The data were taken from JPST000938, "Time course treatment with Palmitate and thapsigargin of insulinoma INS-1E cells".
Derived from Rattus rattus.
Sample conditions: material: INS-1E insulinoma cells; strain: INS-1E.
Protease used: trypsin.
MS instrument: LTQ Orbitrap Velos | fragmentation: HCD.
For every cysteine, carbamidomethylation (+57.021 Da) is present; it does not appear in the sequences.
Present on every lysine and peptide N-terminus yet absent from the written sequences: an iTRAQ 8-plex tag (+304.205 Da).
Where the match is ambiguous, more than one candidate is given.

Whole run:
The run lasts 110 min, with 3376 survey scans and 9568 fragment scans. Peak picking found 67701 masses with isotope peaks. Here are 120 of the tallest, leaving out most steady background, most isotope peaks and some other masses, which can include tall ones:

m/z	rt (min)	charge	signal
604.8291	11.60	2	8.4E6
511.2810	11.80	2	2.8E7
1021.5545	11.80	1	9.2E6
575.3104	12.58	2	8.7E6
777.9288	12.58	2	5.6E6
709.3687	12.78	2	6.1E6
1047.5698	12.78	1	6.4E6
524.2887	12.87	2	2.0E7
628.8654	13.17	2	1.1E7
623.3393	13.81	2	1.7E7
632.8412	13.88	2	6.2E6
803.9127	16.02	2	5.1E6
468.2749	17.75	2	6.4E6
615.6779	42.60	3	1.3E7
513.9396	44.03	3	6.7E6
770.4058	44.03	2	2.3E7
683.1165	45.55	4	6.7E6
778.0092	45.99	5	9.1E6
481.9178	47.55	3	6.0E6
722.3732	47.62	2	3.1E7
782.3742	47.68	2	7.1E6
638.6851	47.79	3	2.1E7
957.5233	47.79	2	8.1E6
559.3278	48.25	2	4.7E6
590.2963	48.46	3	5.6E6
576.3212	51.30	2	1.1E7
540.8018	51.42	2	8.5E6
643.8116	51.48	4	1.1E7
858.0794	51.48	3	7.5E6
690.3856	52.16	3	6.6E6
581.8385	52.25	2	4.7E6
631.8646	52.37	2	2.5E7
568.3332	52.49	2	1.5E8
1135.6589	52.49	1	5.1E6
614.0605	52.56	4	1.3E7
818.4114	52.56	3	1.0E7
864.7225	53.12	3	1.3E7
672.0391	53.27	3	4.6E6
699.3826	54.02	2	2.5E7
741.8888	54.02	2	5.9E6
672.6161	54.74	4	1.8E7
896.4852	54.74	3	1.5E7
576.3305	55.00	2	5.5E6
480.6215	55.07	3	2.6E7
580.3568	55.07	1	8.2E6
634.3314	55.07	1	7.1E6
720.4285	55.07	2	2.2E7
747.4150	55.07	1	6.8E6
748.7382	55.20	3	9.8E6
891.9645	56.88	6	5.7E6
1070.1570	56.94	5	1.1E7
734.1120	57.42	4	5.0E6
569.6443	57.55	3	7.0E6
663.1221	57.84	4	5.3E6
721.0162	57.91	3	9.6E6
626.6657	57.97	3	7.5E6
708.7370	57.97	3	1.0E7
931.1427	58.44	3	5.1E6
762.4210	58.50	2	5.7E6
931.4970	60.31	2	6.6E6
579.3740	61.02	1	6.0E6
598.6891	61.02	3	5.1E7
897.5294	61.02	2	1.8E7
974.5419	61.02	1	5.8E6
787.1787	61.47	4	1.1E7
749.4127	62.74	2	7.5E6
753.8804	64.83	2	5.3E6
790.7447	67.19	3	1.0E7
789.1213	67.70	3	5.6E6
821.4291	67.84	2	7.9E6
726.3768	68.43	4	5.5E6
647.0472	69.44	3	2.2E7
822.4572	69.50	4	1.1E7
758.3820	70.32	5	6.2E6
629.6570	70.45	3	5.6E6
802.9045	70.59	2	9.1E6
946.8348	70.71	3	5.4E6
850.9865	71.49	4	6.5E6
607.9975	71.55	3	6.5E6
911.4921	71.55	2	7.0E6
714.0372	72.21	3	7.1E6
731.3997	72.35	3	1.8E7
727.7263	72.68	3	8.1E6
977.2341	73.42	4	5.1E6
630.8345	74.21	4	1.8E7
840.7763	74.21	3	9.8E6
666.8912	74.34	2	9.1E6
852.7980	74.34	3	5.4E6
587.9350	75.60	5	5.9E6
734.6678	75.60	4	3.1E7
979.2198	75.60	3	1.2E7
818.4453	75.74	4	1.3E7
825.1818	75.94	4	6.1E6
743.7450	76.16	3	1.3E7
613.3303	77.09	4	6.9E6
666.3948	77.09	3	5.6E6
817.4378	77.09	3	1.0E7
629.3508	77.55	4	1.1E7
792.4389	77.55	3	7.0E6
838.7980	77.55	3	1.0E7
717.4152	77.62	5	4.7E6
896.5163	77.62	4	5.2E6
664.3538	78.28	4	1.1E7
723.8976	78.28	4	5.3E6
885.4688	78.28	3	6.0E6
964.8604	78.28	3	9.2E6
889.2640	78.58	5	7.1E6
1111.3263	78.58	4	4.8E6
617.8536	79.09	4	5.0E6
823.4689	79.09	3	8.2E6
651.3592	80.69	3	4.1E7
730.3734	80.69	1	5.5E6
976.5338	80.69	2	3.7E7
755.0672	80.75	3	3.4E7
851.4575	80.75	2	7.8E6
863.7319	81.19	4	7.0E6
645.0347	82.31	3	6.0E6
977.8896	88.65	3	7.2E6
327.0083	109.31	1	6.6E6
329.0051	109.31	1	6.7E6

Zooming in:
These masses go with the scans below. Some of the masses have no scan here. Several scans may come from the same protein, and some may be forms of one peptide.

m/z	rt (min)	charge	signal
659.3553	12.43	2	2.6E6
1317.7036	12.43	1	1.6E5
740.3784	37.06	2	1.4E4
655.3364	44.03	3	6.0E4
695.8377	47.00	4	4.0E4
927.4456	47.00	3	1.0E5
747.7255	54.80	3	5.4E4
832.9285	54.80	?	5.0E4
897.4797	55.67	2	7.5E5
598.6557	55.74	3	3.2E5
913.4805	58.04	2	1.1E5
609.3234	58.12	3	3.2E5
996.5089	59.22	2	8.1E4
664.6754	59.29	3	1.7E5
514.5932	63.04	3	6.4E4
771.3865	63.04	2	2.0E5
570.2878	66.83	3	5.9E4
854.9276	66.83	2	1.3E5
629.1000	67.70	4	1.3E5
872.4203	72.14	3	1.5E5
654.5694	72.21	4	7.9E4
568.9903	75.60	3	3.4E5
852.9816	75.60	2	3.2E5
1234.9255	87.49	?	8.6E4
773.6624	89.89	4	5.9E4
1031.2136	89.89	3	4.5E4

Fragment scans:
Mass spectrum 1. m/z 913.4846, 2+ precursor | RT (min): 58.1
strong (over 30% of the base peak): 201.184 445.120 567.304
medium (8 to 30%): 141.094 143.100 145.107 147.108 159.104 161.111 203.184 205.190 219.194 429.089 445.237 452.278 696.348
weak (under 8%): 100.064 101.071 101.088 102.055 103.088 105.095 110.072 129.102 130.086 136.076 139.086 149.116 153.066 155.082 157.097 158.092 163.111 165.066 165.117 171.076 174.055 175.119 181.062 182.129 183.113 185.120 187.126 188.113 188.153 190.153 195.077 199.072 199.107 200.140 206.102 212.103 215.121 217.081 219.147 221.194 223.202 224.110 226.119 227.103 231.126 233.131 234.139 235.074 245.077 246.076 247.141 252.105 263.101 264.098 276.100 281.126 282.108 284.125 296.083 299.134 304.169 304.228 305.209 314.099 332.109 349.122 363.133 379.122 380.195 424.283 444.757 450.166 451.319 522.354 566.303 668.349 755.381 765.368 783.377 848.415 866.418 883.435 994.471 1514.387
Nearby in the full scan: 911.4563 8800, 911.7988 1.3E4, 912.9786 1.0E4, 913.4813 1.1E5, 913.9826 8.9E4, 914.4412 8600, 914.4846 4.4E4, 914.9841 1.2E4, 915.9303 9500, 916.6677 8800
Possible sequences:
1. FDESM[Oxidation]QVFAK - 0.90
Explained peaks:
mz,ion
101.07,immonium Q
102.06,immonium E
305.21,intact tag
424.28,a(1)+
451.32,y(1)+
452.28,b(1)+
522.35,y(2)+
567.30,b(2)+
668.35,a(3)+
696.35,b(3)+
755.38,a(4)+
765.37,b(4)-H2O+
783.38,b(4)+
866.42,b(5)-CH4SO+
994.47,b(6)-CH4SO+

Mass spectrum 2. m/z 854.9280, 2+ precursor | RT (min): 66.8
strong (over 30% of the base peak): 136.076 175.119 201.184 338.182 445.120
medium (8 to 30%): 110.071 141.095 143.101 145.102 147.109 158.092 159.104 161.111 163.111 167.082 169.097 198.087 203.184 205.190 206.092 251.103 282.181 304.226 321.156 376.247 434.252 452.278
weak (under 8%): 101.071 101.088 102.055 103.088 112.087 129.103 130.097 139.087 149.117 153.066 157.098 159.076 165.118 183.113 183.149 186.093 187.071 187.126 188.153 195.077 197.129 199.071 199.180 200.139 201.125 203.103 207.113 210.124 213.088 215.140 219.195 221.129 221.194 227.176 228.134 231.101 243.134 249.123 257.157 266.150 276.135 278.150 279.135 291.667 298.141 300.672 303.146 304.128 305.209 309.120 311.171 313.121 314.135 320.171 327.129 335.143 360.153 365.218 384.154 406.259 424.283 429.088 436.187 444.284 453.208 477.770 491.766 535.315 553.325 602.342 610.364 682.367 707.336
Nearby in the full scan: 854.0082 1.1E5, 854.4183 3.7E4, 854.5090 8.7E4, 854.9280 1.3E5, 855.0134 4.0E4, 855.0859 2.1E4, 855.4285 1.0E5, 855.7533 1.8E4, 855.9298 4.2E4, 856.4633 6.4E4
Possible sequences:
1. FTEM[Oxidation]NLLSDYR - 0.99
Explained peaks:
mz,ion
102.06,immonium E
112.09,immonium R-NH3
136.08,immonium Y
158.09,y(1)-NH3+
175.12,y(1)+
305.21,intact tag
320.17,y(2)-H2O+
321.16,y(2)-NH3+
338.18,y(2)+
424.28,a(1)+
436.19,y(3)-NH3+
452.28,b(1)+
453.21,y(3)+
535.32,b(2)-H2O+
553.33,b(2)+
682.37,b(3)+

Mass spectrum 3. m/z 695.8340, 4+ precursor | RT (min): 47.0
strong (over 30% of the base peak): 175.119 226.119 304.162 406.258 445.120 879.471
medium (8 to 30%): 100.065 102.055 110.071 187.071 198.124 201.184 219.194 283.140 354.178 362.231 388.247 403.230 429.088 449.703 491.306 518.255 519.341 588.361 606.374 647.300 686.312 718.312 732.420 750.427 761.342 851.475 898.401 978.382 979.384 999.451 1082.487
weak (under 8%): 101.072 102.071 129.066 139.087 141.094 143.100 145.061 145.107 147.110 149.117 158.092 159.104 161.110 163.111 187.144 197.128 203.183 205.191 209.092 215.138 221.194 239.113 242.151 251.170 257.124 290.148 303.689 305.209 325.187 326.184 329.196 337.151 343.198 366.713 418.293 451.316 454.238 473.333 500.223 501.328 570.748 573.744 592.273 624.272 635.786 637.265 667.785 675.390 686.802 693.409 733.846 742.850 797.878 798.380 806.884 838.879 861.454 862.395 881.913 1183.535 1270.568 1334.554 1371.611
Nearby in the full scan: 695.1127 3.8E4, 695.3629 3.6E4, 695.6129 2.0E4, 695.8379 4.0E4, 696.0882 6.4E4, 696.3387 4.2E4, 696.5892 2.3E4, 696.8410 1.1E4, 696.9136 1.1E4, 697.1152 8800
Possible sequences:
1. TISSGEPQGALTSTM[Oxidation]THNEDLDR - 0.99
Explained peaks:
mz,ion
101.07,immonium Q
102.06,immonium E
110.07,immonium H
158.09,y(1)-NH3+
175.12,y(1)+
242.15,int GAL
257.12,int QGA
283.14,int PQG
290.15,y(2)+
305.21,intact tag
343.20,int GALT
354.18,int PQGA
403.23,y(3)+
406.26,b(1)+
449.70,y(7)++
500.22,y(8)++
501.33,b(2)-H2O+
518.26,y(4)+
519.34,b(2)+
573.74,y(9)++
588.36,b(3)-H2O+
592.27,y(10)-CH4SO++
606.37,b(3)+
624.27,y(10)++
635.79,y(11)-CH4SO++
647.30,y(5)+
667.79,y(11)++
675.39,b(4)-H2O+
686.31,y(12)-CH4SO++
686.80,y(12)-CH4SO++ iso1
693.41,b(4)+
718.31,y(12)++
732.42,b(5)-H2O+
750.43,b(5)+
761.34,y(6)+
806.88,y(15)-CH4SO++
838.88,y(15)++
851.48,a(6)+
861.45,b(6)-H2O+
879.47,b(6)+
898.40,y(7)+
999.45,y(8)+
1082.49,y(9)-CH4SO+
1183.54,y(10)-CH4SO+
1270.57,y(11)-CH4SO+
1334.55,y(11)+
1371.61,y(12)-CH4SO+

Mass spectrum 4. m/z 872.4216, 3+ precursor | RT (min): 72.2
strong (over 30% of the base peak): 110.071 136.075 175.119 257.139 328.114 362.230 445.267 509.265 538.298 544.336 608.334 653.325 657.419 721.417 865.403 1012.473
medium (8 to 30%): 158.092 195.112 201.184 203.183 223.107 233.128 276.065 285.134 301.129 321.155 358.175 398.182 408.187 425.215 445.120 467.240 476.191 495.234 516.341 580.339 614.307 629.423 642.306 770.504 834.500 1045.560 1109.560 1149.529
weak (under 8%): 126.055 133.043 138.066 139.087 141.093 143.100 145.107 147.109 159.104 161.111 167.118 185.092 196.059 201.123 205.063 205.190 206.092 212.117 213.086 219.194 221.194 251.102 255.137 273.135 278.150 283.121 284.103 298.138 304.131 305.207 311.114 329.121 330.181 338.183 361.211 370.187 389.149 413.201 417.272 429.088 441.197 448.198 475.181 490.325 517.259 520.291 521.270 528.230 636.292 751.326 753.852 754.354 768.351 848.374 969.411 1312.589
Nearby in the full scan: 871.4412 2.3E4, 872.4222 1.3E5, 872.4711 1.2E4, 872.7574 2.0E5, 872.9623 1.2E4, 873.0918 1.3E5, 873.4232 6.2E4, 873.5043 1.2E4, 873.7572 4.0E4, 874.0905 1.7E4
Possible sequences:
1. GM[Oxidation]VLLCDPPYHFPDDLSYR - 0.99
Explained peaks:
mz,ion
110.07,immonium H
133.04,immonium C(cam)
136.08,immonium Y
158.09,y(1)-NH3+
167.12,int PP-CO
175.12,y(1)+
185.09,int DP-CO
195.11,int PP
201.12,int LS
213.09,int DP
223.11,int SY-CO
251.10,int SY
257.14,int HF-CO
273.14,int YH-CO
276.07,int CD
285.13,int HF
301.13,int YH
305.21,intact tag
321.16,y(2)-NH3+
328.11,int PDD
329.12,int PDD iso1
338.18,y(2)+
358.18,int PPY
362.23,b(1)+
389.15,int LCD
398.18,int PYH
408.19,y(3)-NH3+
425.22,y(3)+
441.20,int PDDL
445.27,b(2)-CH4SO+
448.20,int YHF
475.18,int FPDD
495.23,int PPYH
509.27,b(2)+
520.29,y(4)-H2O+
521.27,y(4)-NH3+
528.23,int PDDLS
538.30,y(4)+
544.34,b(3)-CH4SO+
580.34,a(3)+
608.33,b(3)+
636.29,y(5)-NH3+
642.31,int PPYHF
653.33,y(5)+
657.42,b(4)-CH4SO+
721.42,b(4)+
751.33,y(6)-NH3+
753.85,y(12)++
754.35,y(12)++ iso1
768.35,y(6)+
770.50,b(5)-CH4SO+
834.50,b(5)+
848.37,y(7)-NH3+
865.40,y(7)+
1012.47,y(8)+
1045.56,b(7)-CH4SO+
1109.56,b(7)+
1149.53,y(9)+
1312.59,y(10)+

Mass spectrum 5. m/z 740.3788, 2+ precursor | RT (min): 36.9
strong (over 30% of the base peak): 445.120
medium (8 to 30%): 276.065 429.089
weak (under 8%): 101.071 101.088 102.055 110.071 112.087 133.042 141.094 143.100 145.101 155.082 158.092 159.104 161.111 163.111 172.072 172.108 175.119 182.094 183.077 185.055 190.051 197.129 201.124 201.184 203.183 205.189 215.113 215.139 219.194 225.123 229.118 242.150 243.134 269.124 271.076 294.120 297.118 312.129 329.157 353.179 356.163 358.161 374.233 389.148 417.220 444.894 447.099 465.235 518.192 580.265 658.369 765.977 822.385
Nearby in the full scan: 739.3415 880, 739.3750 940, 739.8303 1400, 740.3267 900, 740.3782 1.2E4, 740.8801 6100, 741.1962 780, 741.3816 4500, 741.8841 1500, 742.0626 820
Possible sequences:
1. CDLEIQANGR - 0.90
Explained peaks:
mz,ion
101.07,immonium Q
102.06,immonium E
112.09,immonium R-NH3
133.04,immonium C(cam)
158.09,y(1)-NH3+
175.12,y(1)+
215.11,y(2)-NH3+
329.16,y(3)-NH3+
417.22,y(4)+
465.24,b(1)+
580.27,b(2)+
658.37,y(6)+
822.39,b(4)+

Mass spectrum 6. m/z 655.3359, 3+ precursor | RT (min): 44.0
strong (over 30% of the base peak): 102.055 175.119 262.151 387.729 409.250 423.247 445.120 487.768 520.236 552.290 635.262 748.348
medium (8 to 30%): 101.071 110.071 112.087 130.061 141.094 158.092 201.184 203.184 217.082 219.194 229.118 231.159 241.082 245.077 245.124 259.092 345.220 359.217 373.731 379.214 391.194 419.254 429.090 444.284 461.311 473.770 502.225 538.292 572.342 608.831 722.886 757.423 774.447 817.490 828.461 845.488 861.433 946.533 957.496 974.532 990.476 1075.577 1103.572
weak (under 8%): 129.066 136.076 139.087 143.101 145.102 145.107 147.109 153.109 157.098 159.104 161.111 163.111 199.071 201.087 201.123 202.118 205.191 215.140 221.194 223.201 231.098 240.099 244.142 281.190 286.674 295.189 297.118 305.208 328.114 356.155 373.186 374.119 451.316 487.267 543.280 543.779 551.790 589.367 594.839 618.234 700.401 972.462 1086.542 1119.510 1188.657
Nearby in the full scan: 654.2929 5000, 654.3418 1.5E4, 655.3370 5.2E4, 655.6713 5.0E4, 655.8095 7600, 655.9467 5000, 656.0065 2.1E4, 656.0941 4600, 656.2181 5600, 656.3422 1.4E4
Possible sequences:
1. RQQGAEELLDEESR - 0.99
Explained peaks:
mz,ion
101.07,immonium Q
102.06,immonium E
112.09,immonium R-NH3
129.07,int GA
158.09,y(1)-NH3+
175.12,y(1)+
199.07,int ES-H2O
201.09,int AE
201.12,int LD-CO
217.08,int ES
229.12,int LD
231.10,int EE-CO
231.16,b(1)++
241.08,int EE-H2O
244.14,y(2)-H2O+
245.08,int DE
245.12,y(2)-NH3+
259.09,int EE
262.15,y(2)+
286.67,b(2)-NH3++
295.19,b(2)++
305.21,intact tag
359.22,b(3)++
373.19,y(3)-H2O+
374.12,int DEE
379.21,b(4)-NH3++
387.73,b(4)++
391.19,y(3)+
423.25,b(5)++
461.31,b(1)+
487.77,b(6)++
502.23,y(4)-H2O+
520.24,y(4)+
543.28,b(7)-H2O++
543.78,b(7)-NH3++
552.29,b(7)++
572.34,b(2)-NH3+
589.37,b(2)+
608.83,b(8)++
618.23,y(5)-NH3+
635.26,y(5)+
700.40,b(3)-NH3+
722.89,b(10)++
748.35,y(6)+
757.42,b(4)-NH3+
774.45,b(4)+
817.49,a(5)+
828.46,b(5)-NH3+
845.49,b(5)+
861.43,y(7)+
946.53,a(6)+
957.50,b(6)-NH3+
972.46,y(8)-H2O+
974.53,b(6)+
990.48,y(8)+
1075.58,a(7)+
1086.54,b(7)-NH3+
1103.57,b(7)+
1119.51,y(9)+

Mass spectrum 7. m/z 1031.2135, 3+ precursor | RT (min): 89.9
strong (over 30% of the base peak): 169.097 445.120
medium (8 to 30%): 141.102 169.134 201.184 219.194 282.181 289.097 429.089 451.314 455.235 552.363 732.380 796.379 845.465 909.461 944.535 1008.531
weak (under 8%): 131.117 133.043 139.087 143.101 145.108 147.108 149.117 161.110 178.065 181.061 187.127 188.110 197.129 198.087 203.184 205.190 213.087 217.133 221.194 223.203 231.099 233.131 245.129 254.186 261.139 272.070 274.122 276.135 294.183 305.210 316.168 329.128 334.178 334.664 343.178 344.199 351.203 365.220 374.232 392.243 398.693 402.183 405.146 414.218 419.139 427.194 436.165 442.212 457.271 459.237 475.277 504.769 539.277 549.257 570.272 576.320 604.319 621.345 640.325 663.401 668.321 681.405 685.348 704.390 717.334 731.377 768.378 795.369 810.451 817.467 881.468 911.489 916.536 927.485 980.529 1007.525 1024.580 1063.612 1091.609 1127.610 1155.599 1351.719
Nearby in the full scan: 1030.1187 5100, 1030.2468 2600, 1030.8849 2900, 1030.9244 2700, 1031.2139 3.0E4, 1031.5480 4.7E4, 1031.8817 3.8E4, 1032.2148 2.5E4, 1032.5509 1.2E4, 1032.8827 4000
Possible sequences:
1. SM[Oxidation]EQIVFPVPAICQFLTEETK - 0.99
Explained peaks:
mz,ion
133.04,immonium C(cam)
282.18,int PAI
294.18,int PVP
305.21,intact tag
344.20,int VFP
365.22,int PVPA
392.24,b(1)+
402.18,int ICQ
405.15,int M[Oxidation]EQ
436.17,int CQF
442.21,int PAIC
451.31,y(1)+
475.28,b(2)-CH4SO+
539.28,b(2)+
552.36,y(2)+
570.27,int PAICQ
604.32,b(3)-CH4SO+
640.33,a(3)+
663.40,y(3)-H2O+
668.32,b(3)+
681.41,y(3)+
717.33,int PAICQF
732.38,b(4)-CH4SO+
768.38,a(4)+
796.38,b(4)+
810.45,y(4)+
845.47,b(5)-CH4SO+
881.47,a(5)+
909.46,b(5)+
911.49,y(5)+
944.54,b(6)-CH4SO+
980.53,a(6)+
1008.53,b(6)+
1024.58,y(6)+
1091.61,b(7)-CH4SO+
1127.61,a(7)+
1155.60,b(7)+
1351.72,b(9)+

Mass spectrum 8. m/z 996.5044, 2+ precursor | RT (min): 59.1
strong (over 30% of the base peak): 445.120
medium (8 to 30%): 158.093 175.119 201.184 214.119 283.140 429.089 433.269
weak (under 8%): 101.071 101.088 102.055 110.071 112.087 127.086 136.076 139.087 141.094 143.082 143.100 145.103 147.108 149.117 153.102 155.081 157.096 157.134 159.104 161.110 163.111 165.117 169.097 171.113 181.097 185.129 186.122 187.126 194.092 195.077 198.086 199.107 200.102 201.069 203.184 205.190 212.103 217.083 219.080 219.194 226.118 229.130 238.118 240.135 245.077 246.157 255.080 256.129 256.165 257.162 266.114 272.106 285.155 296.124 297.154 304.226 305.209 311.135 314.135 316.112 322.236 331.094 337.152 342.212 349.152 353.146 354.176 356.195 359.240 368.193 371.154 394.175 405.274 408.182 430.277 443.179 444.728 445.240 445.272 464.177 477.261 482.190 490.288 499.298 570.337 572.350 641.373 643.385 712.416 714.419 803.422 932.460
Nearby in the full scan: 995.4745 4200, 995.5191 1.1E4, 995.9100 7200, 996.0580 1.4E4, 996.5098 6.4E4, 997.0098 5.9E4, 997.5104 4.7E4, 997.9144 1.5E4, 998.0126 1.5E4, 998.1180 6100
Possible sequences:
1. QGPTDEAQM[Oxidation]AAAAALAR - 0.99
Explained peaks:
mz,ion
101.07,immonium Q
102.06,immonium E
112.09,immonium R-NH3
158.09,y(1)-NH3+
175.12,y(1)+
229.13,y(2)-NH3+
246.16,y(2)+
305.21,intact tag
342.21,y(3)-NH3+
359.24,y(3)+
405.27,a(1)+
430.28,y(4)+
433.27,b(1)+
490.29,b(2)+
572.35,y(6)+
643.39,y(7)+
714.42,y(8)+
803.42,b(5)+
932.46,b(6)+

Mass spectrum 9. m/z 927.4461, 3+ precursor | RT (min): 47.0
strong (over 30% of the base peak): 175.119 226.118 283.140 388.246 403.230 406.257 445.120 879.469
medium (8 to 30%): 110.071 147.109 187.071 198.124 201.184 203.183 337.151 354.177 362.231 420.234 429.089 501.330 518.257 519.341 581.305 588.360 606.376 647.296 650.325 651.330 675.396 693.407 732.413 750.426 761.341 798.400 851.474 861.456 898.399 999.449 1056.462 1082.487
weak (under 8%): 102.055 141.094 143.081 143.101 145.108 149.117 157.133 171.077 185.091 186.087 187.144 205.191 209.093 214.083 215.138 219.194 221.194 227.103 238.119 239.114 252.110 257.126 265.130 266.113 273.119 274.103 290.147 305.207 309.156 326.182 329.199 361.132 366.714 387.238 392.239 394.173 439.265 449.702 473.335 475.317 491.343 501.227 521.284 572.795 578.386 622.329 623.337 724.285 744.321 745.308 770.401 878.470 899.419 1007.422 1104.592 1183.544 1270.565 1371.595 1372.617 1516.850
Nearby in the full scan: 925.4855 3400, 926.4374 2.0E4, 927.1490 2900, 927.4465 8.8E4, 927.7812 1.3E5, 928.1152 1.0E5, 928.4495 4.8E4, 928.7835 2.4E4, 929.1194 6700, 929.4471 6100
Same neutral mass as scan 3, in a different charge state and at about the same time. Shared peaks include that scan's y(2)+, y(3)+, y(4)+, y(5)+, y(6)+, y(7)+, y(7)++ and y(8)+.
Possible sequences:
1. TISSGEPQGALTSTM[Oxidation]THNEDLDR - 0.99
Explained peaks:
mz,ion
102.06,immonium E
110.07,immonium H
175.12,y(1)+
186.09,int QG
187.07,int GE
187.14,int LT-CO
198.12,int PQ-CO
209.09,int EP-H2O
215.14,int LT
226.12,int PQ
227.10,int EP
239.11,int TH
252.11,int HN
257.13,int QGA
273.12,y(2)-NH3+
274.10,int SGE
283.14,int PQG
290.15,y(2)+
305.21,intact tag
354.18,int PQGA
361.13,int SSGE
403.23,y(3)+
406.26,b(1)+
449.70,y(7)++
491.34,a(2)+
501.23,y(4)-NH3+
501.33,b(2)-H2O+
518.26,y(4)+
519.34,b(2)+
578.39,a(3)+
588.36,b(3)-H2O+
606.38,b(3)+
647.30,y(5)+
675.40,b(4)-H2O+
693.41,b(4)+
732.41,b(5)-H2O+
744.32,y(6)-NH3+
750.43,b(5)+
761.34,y(6)+
851.47,a(6)+
861.46,b(6)-H2O+
879.47,b(6)+
898.40,y(7)+
999.45,y(8)+
1082.49,y(9)-CH4SO+
1104.59,b(8)+
1183.54,y(10)-CH4SO+
1270.57,y(11)-CH4SO+
1371.60,y(12)-CH4SO+
1372.62,y(12)-CH4SO+ iso1

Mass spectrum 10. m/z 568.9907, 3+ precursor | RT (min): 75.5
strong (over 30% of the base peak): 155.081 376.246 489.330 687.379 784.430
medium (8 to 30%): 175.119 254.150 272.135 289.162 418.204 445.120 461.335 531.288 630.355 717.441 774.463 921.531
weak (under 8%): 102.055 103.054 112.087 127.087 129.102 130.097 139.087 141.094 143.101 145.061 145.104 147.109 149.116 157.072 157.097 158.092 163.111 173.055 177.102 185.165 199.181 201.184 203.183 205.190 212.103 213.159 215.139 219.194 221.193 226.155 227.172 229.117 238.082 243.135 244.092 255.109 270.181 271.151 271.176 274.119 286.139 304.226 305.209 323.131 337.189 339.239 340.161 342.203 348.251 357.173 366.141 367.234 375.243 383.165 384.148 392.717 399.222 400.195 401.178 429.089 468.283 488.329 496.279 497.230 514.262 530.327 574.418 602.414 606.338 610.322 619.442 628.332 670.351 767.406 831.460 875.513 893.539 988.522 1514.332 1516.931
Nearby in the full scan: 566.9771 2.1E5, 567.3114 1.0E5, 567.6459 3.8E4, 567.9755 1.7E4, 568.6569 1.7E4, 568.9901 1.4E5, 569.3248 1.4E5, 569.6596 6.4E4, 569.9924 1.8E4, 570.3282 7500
Possible sequences:
1. ALIDGFPGVLENR - 0.99
Explained peaks:
mz,ion
102.06,immonium E
112.09,immonium R-NH3
127.09,int PG-CO
129.10,int GV-CO
145.06,int DG-CO
155.08,int PG
157.10,int GV
158.09,y(1)-NH3+
173.06,int DG
175.12,y(1)+
185.17,int VL-CO
199.18,int LI-CO
213.16,int VL
215.14,int LE-CO
227.17,int LI
229.12,int ID
243.14,int LE
244.09,int EN
254.15,int PGV
270.18,int GVL
271.15,y(2)-H2O+
272.14,y(2)-NH3+
286.14,int IDG
289.16,y(2)+
305.21,intact tag
342.20,int LID
348.25,a(1)+
357.17,int LEN
367.23,int PGVL
376.25,b(1)+
392.72,y(7)++
399.22,int LIDG
400.20,y(3)-H2O+
401.18,y(3)-NH3+
418.20,y(3)+
461.34,a(2)+
489.33,b(2)+
496.28,int PGVLE
514.26,y(4)-NH3+
531.29,y(4)+
574.42,a(3)+
602.41,b(3)+
610.32,int PGVLEN
630.36,y(5)+
670.35,y(6)-NH3+
687.38,y(6)+
717.44,b(4)+
767.41,y(7)-NH3+
774.46,b(5)+
784.43,y(7)+
893.54,a(6)+
921.53,b(6)+
988.52,y(9)+

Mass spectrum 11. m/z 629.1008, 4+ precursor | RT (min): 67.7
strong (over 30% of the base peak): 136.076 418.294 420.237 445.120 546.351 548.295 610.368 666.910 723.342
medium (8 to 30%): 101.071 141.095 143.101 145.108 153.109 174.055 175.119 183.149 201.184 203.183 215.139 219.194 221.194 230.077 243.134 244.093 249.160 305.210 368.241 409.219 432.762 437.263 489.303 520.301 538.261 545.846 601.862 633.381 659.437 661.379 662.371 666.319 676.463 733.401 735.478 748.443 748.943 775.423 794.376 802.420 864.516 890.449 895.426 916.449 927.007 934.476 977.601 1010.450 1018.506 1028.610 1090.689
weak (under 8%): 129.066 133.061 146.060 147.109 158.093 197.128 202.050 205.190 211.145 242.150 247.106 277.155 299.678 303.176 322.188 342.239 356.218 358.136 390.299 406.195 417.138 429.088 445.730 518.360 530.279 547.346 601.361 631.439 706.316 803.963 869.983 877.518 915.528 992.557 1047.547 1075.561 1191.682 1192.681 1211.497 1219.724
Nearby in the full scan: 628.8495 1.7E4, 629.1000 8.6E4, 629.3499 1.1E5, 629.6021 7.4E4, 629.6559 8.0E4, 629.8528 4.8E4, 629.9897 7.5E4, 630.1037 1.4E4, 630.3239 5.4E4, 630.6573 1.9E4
Possible sequences:
1. DQLNDQYLELLEKQR - 0.99
Explained peaks:
mz,ion
101.07,immonium Q
136.08,immonium Y
158.09,y(1)-NH3+
175.12,y(1)+
303.18,y(2)+
305.21,intact tag
356.22,int LEL
358.14,int NDQ
368.24,y(3)++
406.20,int YLE
420.24,b(1)+
432.76,y(4)++
489.30,y(5)++
520.30,a(2)+
530.28,b(2)-H2O+
545.85,y(6)++
548.30,b(2)+
601.36,y(7)-H2O++
601.86,y(7)-H2O++ iso1
610.37,y(7)++
633.38,a(3)+
661.38,b(3)+
662.37,b(3)+ iso1
666.91,y(8)++
735.48,y(3)+
748.44,y(9)++
748.94,y(9)++ iso1
775.42,b(4)+
803.96,y(10)-NH3++
864.52,y(4)+
869.98,y(11)++
890.45,b(5)+
927.01,y(12)++
977.60,y(5)+
1018.51,b(6)+
1090.69,y(6)+
1219.72,y(7)+

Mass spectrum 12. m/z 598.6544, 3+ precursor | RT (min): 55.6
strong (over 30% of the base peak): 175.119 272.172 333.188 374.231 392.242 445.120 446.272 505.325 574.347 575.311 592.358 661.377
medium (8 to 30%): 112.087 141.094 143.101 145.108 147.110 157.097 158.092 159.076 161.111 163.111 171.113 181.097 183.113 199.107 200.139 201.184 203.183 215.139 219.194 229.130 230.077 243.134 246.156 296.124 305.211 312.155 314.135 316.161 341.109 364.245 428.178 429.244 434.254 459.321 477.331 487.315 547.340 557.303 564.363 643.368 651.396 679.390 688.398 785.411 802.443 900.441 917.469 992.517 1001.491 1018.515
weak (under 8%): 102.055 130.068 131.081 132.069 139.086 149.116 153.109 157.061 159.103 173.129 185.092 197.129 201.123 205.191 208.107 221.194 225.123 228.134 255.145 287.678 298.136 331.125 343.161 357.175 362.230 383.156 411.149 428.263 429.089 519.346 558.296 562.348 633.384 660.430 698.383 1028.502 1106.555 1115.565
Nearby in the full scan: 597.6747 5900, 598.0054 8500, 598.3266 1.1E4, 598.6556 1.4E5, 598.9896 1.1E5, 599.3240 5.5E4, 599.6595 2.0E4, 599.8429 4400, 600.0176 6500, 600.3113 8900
Possible sequences:
1. SLSSPTDNLELSAR - 0.99
Explained peaks:
mz,ion
102.06,immonium E
112.09,immonium R-NH3
131.08,int SA-CO
157.10,int SP-CO
158.09,y(1)-NH3+
159.08,int SA
171.11,int PT-CO
173.13,int LS-CO
175.12,y(1)+
181.10,int PT-H2O
183.11,int LS-H2O
185.09,int SP
199.11,int PT
200.14,int NL-CO
201.12,int LS
215.14,int LE-CO
225.12,int LE-H2O
228.13,int NL
229.13,y(2)-NH3+
230.08,int DN
243.13,int LE
246.16,y(2)+
296.12,int PTD-H2O
305.21,intact tag
314.14,int PTD
316.16,y(3)-NH3+
331.13,int TDN
333.19,y(3)+
343.16,int DNL
357.18,int NLE
364.25,a(1)+
392.24,b(1)+
428.18,int PTDN
428.26,y(4)-H2O+
429.24,y(4)-NH3+
446.27,y(4)+
477.33,a(2)+
487.32,b(2)-H2O+
505.33,b(2)+
557.30,y(5)-H2O+
558.30,y(10)++
564.36,a(3)+
574.35,b(3)-H2O+
575.31,y(5)+
592.36,b(3)+
651.40,a(4)+
661.38,b(4)-H2O+
679.39,b(4)+
688.40,y(6)+
785.41,y(7)-NH3+
802.44,y(7)+
900.44,y(8)-NH3+
917.47,y(8)+
992.52,b(7)+
1001.49,y(9)-NH3+
1018.52,y(9)+
1106.56,b(8)+
1115.57,y(10)+

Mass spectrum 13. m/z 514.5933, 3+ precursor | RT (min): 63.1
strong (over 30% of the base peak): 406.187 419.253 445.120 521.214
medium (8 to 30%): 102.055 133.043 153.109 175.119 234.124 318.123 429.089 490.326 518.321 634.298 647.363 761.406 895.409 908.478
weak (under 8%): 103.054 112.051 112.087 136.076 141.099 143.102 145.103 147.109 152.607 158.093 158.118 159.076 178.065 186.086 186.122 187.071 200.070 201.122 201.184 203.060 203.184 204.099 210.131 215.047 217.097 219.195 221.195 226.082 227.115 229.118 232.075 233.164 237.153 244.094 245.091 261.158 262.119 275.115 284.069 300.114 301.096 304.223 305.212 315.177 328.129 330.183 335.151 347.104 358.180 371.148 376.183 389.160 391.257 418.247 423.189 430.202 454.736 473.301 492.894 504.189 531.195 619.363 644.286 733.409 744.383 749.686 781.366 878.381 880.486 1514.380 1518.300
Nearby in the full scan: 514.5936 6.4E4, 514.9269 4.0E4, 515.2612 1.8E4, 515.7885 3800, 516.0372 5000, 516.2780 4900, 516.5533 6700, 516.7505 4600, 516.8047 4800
Possible sequences:
1. NVENFLDACR - 0.99
Explained peaks:
mz,ion
102.06,immonium E
112.09,immonium R-NH3
133.04,immonium C(cam)
158.09,y(1)-NH3+
159.08,int DA-CO
175.12,y(1)+
187.07,int DA
201.12,int VE-CO
226.08,int EN-H2O
229.12,int VE
232.08,int AC
233.16,int FL-CO
234.12,int NF-CO
244.09,int EN
261.16,int FL
262.12,int NF
305.21,intact tag
318.12,y(2)-NH3+
335.15,y(2)+
347.10,int DAC
376.18,int FLD
389.16,y(3)-NH3+
391.26,a(1)+
406.19,y(3)+
419.25,b(1)+
490.33,a(2)+
504.19,y(4)-NH3+
518.32,b(2)+
521.21,y(4)+
634.30,y(5)+
647.36,b(3)+
733.41,a(4)+
744.38,b(4)-NH3+
761.41,b(4)+
781.37,y(6)+
878.38,y(7)-NH3+
880.49,a(5)+
895.41,y(7)+
908.48,b(5)+

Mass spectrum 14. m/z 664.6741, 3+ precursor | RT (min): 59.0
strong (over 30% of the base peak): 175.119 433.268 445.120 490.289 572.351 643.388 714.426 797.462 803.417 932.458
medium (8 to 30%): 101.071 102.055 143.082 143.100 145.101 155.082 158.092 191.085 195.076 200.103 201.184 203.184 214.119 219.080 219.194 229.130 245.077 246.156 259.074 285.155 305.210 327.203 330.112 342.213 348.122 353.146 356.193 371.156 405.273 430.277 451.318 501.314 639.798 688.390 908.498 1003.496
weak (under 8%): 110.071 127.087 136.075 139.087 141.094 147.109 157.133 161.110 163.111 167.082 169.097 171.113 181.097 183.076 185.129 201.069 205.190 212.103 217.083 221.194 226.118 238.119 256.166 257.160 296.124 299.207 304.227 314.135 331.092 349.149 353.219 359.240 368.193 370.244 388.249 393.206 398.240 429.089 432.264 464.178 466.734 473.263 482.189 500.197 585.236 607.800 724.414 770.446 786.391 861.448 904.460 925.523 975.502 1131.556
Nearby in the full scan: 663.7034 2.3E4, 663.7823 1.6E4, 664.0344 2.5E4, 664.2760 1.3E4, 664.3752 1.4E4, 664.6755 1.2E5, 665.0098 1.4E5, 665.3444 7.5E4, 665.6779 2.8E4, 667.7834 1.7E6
The same neutral mass as scan 8, in a different charge state and at about the same time. The peaks in common include scan 8's b(6)+, y(1)+, y(2)+, y(3)+, y(4)+, y(6)+, y(7)+ and y(8)+.
Possible sequences:
1. QGPTDEAQM[Oxidation]AAAAALAR - 0.99
Explained peaks:
mz,ion
101.07,immonium Q
102.06,immonium E
127.09,int GP-CO
143.08,int AA
155.08,int GP
157.13,int AL-CO
158.09,y(1)-NH3+
175.12,y(1)+
185.13,int AL
191.09,int M[Oxidation]A-CO
200.10,int AQ
214.12,int AAA
217.08,int TD
219.08,int M[Oxidation]A
229.13,y(2)-NH3+
245.08,int DE
246.16,y(2)+
256.17,int AAL
285.16,int AAAA
296.12,int PTD-H2O
305.21,intact tag
314.14,int PTD
327.20,int AAAL
342.21,y(3)-NH3+
359.24,y(3)+
371.16,int GPTD
405.27,a(1)+
430.28,y(4)+
433.27,b(1)+
473.26,b(2)-NH3+
490.29,b(2)+
501.31,y(5)+
572.35,y(6)+
643.39,y(7)+
688.39,b(4)+
714.43,y(8)+
786.39,b(5)-NH3+
797.46,y(9)-CH4SO+
803.42,b(5)+
904.46,a(6)+
925.52,y(10)-CH4SO+
932.46,b(6)+
975.50,a(7)+
1003.50,b(7)+
1131.56,b(8)+

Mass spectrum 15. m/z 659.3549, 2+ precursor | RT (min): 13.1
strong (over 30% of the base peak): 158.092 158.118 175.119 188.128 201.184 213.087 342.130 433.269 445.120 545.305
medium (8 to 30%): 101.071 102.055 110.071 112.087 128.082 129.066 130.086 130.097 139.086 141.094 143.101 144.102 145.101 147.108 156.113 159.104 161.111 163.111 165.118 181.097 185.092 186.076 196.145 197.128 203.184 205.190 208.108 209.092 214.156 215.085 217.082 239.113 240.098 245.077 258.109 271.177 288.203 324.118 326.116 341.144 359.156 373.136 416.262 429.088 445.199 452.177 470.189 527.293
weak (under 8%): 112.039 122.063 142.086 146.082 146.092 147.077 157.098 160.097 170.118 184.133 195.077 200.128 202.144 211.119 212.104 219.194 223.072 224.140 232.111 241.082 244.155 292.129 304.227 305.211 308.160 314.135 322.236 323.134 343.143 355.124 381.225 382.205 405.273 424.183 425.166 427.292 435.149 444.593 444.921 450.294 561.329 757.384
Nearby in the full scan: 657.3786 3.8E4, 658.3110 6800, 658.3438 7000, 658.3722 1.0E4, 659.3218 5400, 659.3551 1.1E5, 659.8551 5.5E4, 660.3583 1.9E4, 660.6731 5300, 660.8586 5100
Possible sequences:
1. QQPDEQLR - 0.99
Explained peaks:
mz,ion
101.07,immonium Q
102.06,immonium E
112.09,immonium R-NH3
158.09,y(1)-NH3+
175.12,y(1)+
271.18,y(2)-NH3+
288.20,y(2)+
305.21,intact tag
324.12,int PDE-H2O
341.14,int QPD
342.13,int PDE
355.12,int DEQ-H2O
373.14,int DEQ
405.27,a(1)+
416.26,y(3)+
433.27,b(1)+
470.19,int QPDE
527.29,y(4)-H2O+
545.31,y(4)+
561.33,b(2)+
757.38,y(6)+

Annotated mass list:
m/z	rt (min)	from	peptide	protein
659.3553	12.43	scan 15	QQPDEQLR	Hnrnpl
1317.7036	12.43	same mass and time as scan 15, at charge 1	QQPDEQLR	Hnrnpl
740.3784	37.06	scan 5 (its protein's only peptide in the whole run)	CDLEIQANGR	Tgm2 (rests on one peptide)
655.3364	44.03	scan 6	RQQGAEELLDEESR	Ccdc93
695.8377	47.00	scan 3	TISSGEPQGALTSTM[Oxidation]THNEDLDR	Ccdc93
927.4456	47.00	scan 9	TISSGEPQGALTSTM[Oxidation]THNEDLDR	Ccdc93
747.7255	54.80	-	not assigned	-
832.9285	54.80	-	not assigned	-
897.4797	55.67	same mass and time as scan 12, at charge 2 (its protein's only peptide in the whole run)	SLSSPTDNLELSAR	Git1 (rests on one peptide)
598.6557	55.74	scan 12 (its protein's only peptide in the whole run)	SLSSPTDNLELSAR	Git1 (rests on one peptide)
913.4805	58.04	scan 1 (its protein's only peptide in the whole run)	FDESM[Oxidation]QVFAK	Vps39 (rests on one peptide)
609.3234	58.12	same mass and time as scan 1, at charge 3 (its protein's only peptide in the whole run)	FDESM[Oxidation]QVFAK	Vps39 (rests on one peptide)
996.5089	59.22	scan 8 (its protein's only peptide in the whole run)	QGPTDEAQM[Oxidation]AAAAALAR	Ubxn6 (rests on one peptide)
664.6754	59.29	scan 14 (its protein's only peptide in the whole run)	QGPTDEAQM[Oxidation]AAAAALAR	Ubxn6 (rests on one peptide)
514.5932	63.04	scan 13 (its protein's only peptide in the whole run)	NVENFLDACR	Lrch3 (rests on one peptide)
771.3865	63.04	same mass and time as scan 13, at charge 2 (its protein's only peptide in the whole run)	NVENFLDACR	Lrch3 (rests on one peptide)
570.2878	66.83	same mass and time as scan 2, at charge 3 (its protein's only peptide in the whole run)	FTEM[Oxidation]NLLSDYR	Znhit6 (rests on one peptide)
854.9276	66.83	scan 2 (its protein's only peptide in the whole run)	FTEM[Oxidation]NLLSDYR	Znhit6 (rests on one peptide)
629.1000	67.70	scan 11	DQLNDQYLELLEKQR	Ccdc93
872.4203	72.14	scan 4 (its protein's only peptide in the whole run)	GM[Oxidation]VLLCDPPYHFPDDLSYR	Cntn1 (rests on one peptide)
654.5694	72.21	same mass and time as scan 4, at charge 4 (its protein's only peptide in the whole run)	GM[Oxidation]VLLCDPPYHFPDDLSYR	Cntn1 (rests on one peptide)
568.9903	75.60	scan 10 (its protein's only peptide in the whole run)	ALIDGFPGVLENR	Clvs1 (rests on one peptide)
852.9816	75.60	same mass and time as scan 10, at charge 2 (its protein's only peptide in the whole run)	ALIDGFPGVLENR	Clvs1 (rests on one peptide)
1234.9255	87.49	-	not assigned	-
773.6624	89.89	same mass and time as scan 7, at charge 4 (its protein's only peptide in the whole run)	SM[Oxidation]EQIVFPVPAICQFLTEETK	Itpr3 (rests on one peptide)
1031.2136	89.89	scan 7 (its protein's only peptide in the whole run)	SM[Oxidation]EQIVFPVPAICQFLTEETK	Itpr3 (rests on one peptide)

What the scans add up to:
- Scans 3, 6, 9 and 11: 3 peptides of Coiled-coil domain-containing protein 93 (Ccdc93, Q5BJT7, Rattus norvegicus). These scans cover residues 184-197, 431-453 and 587-601 of its 629 residues.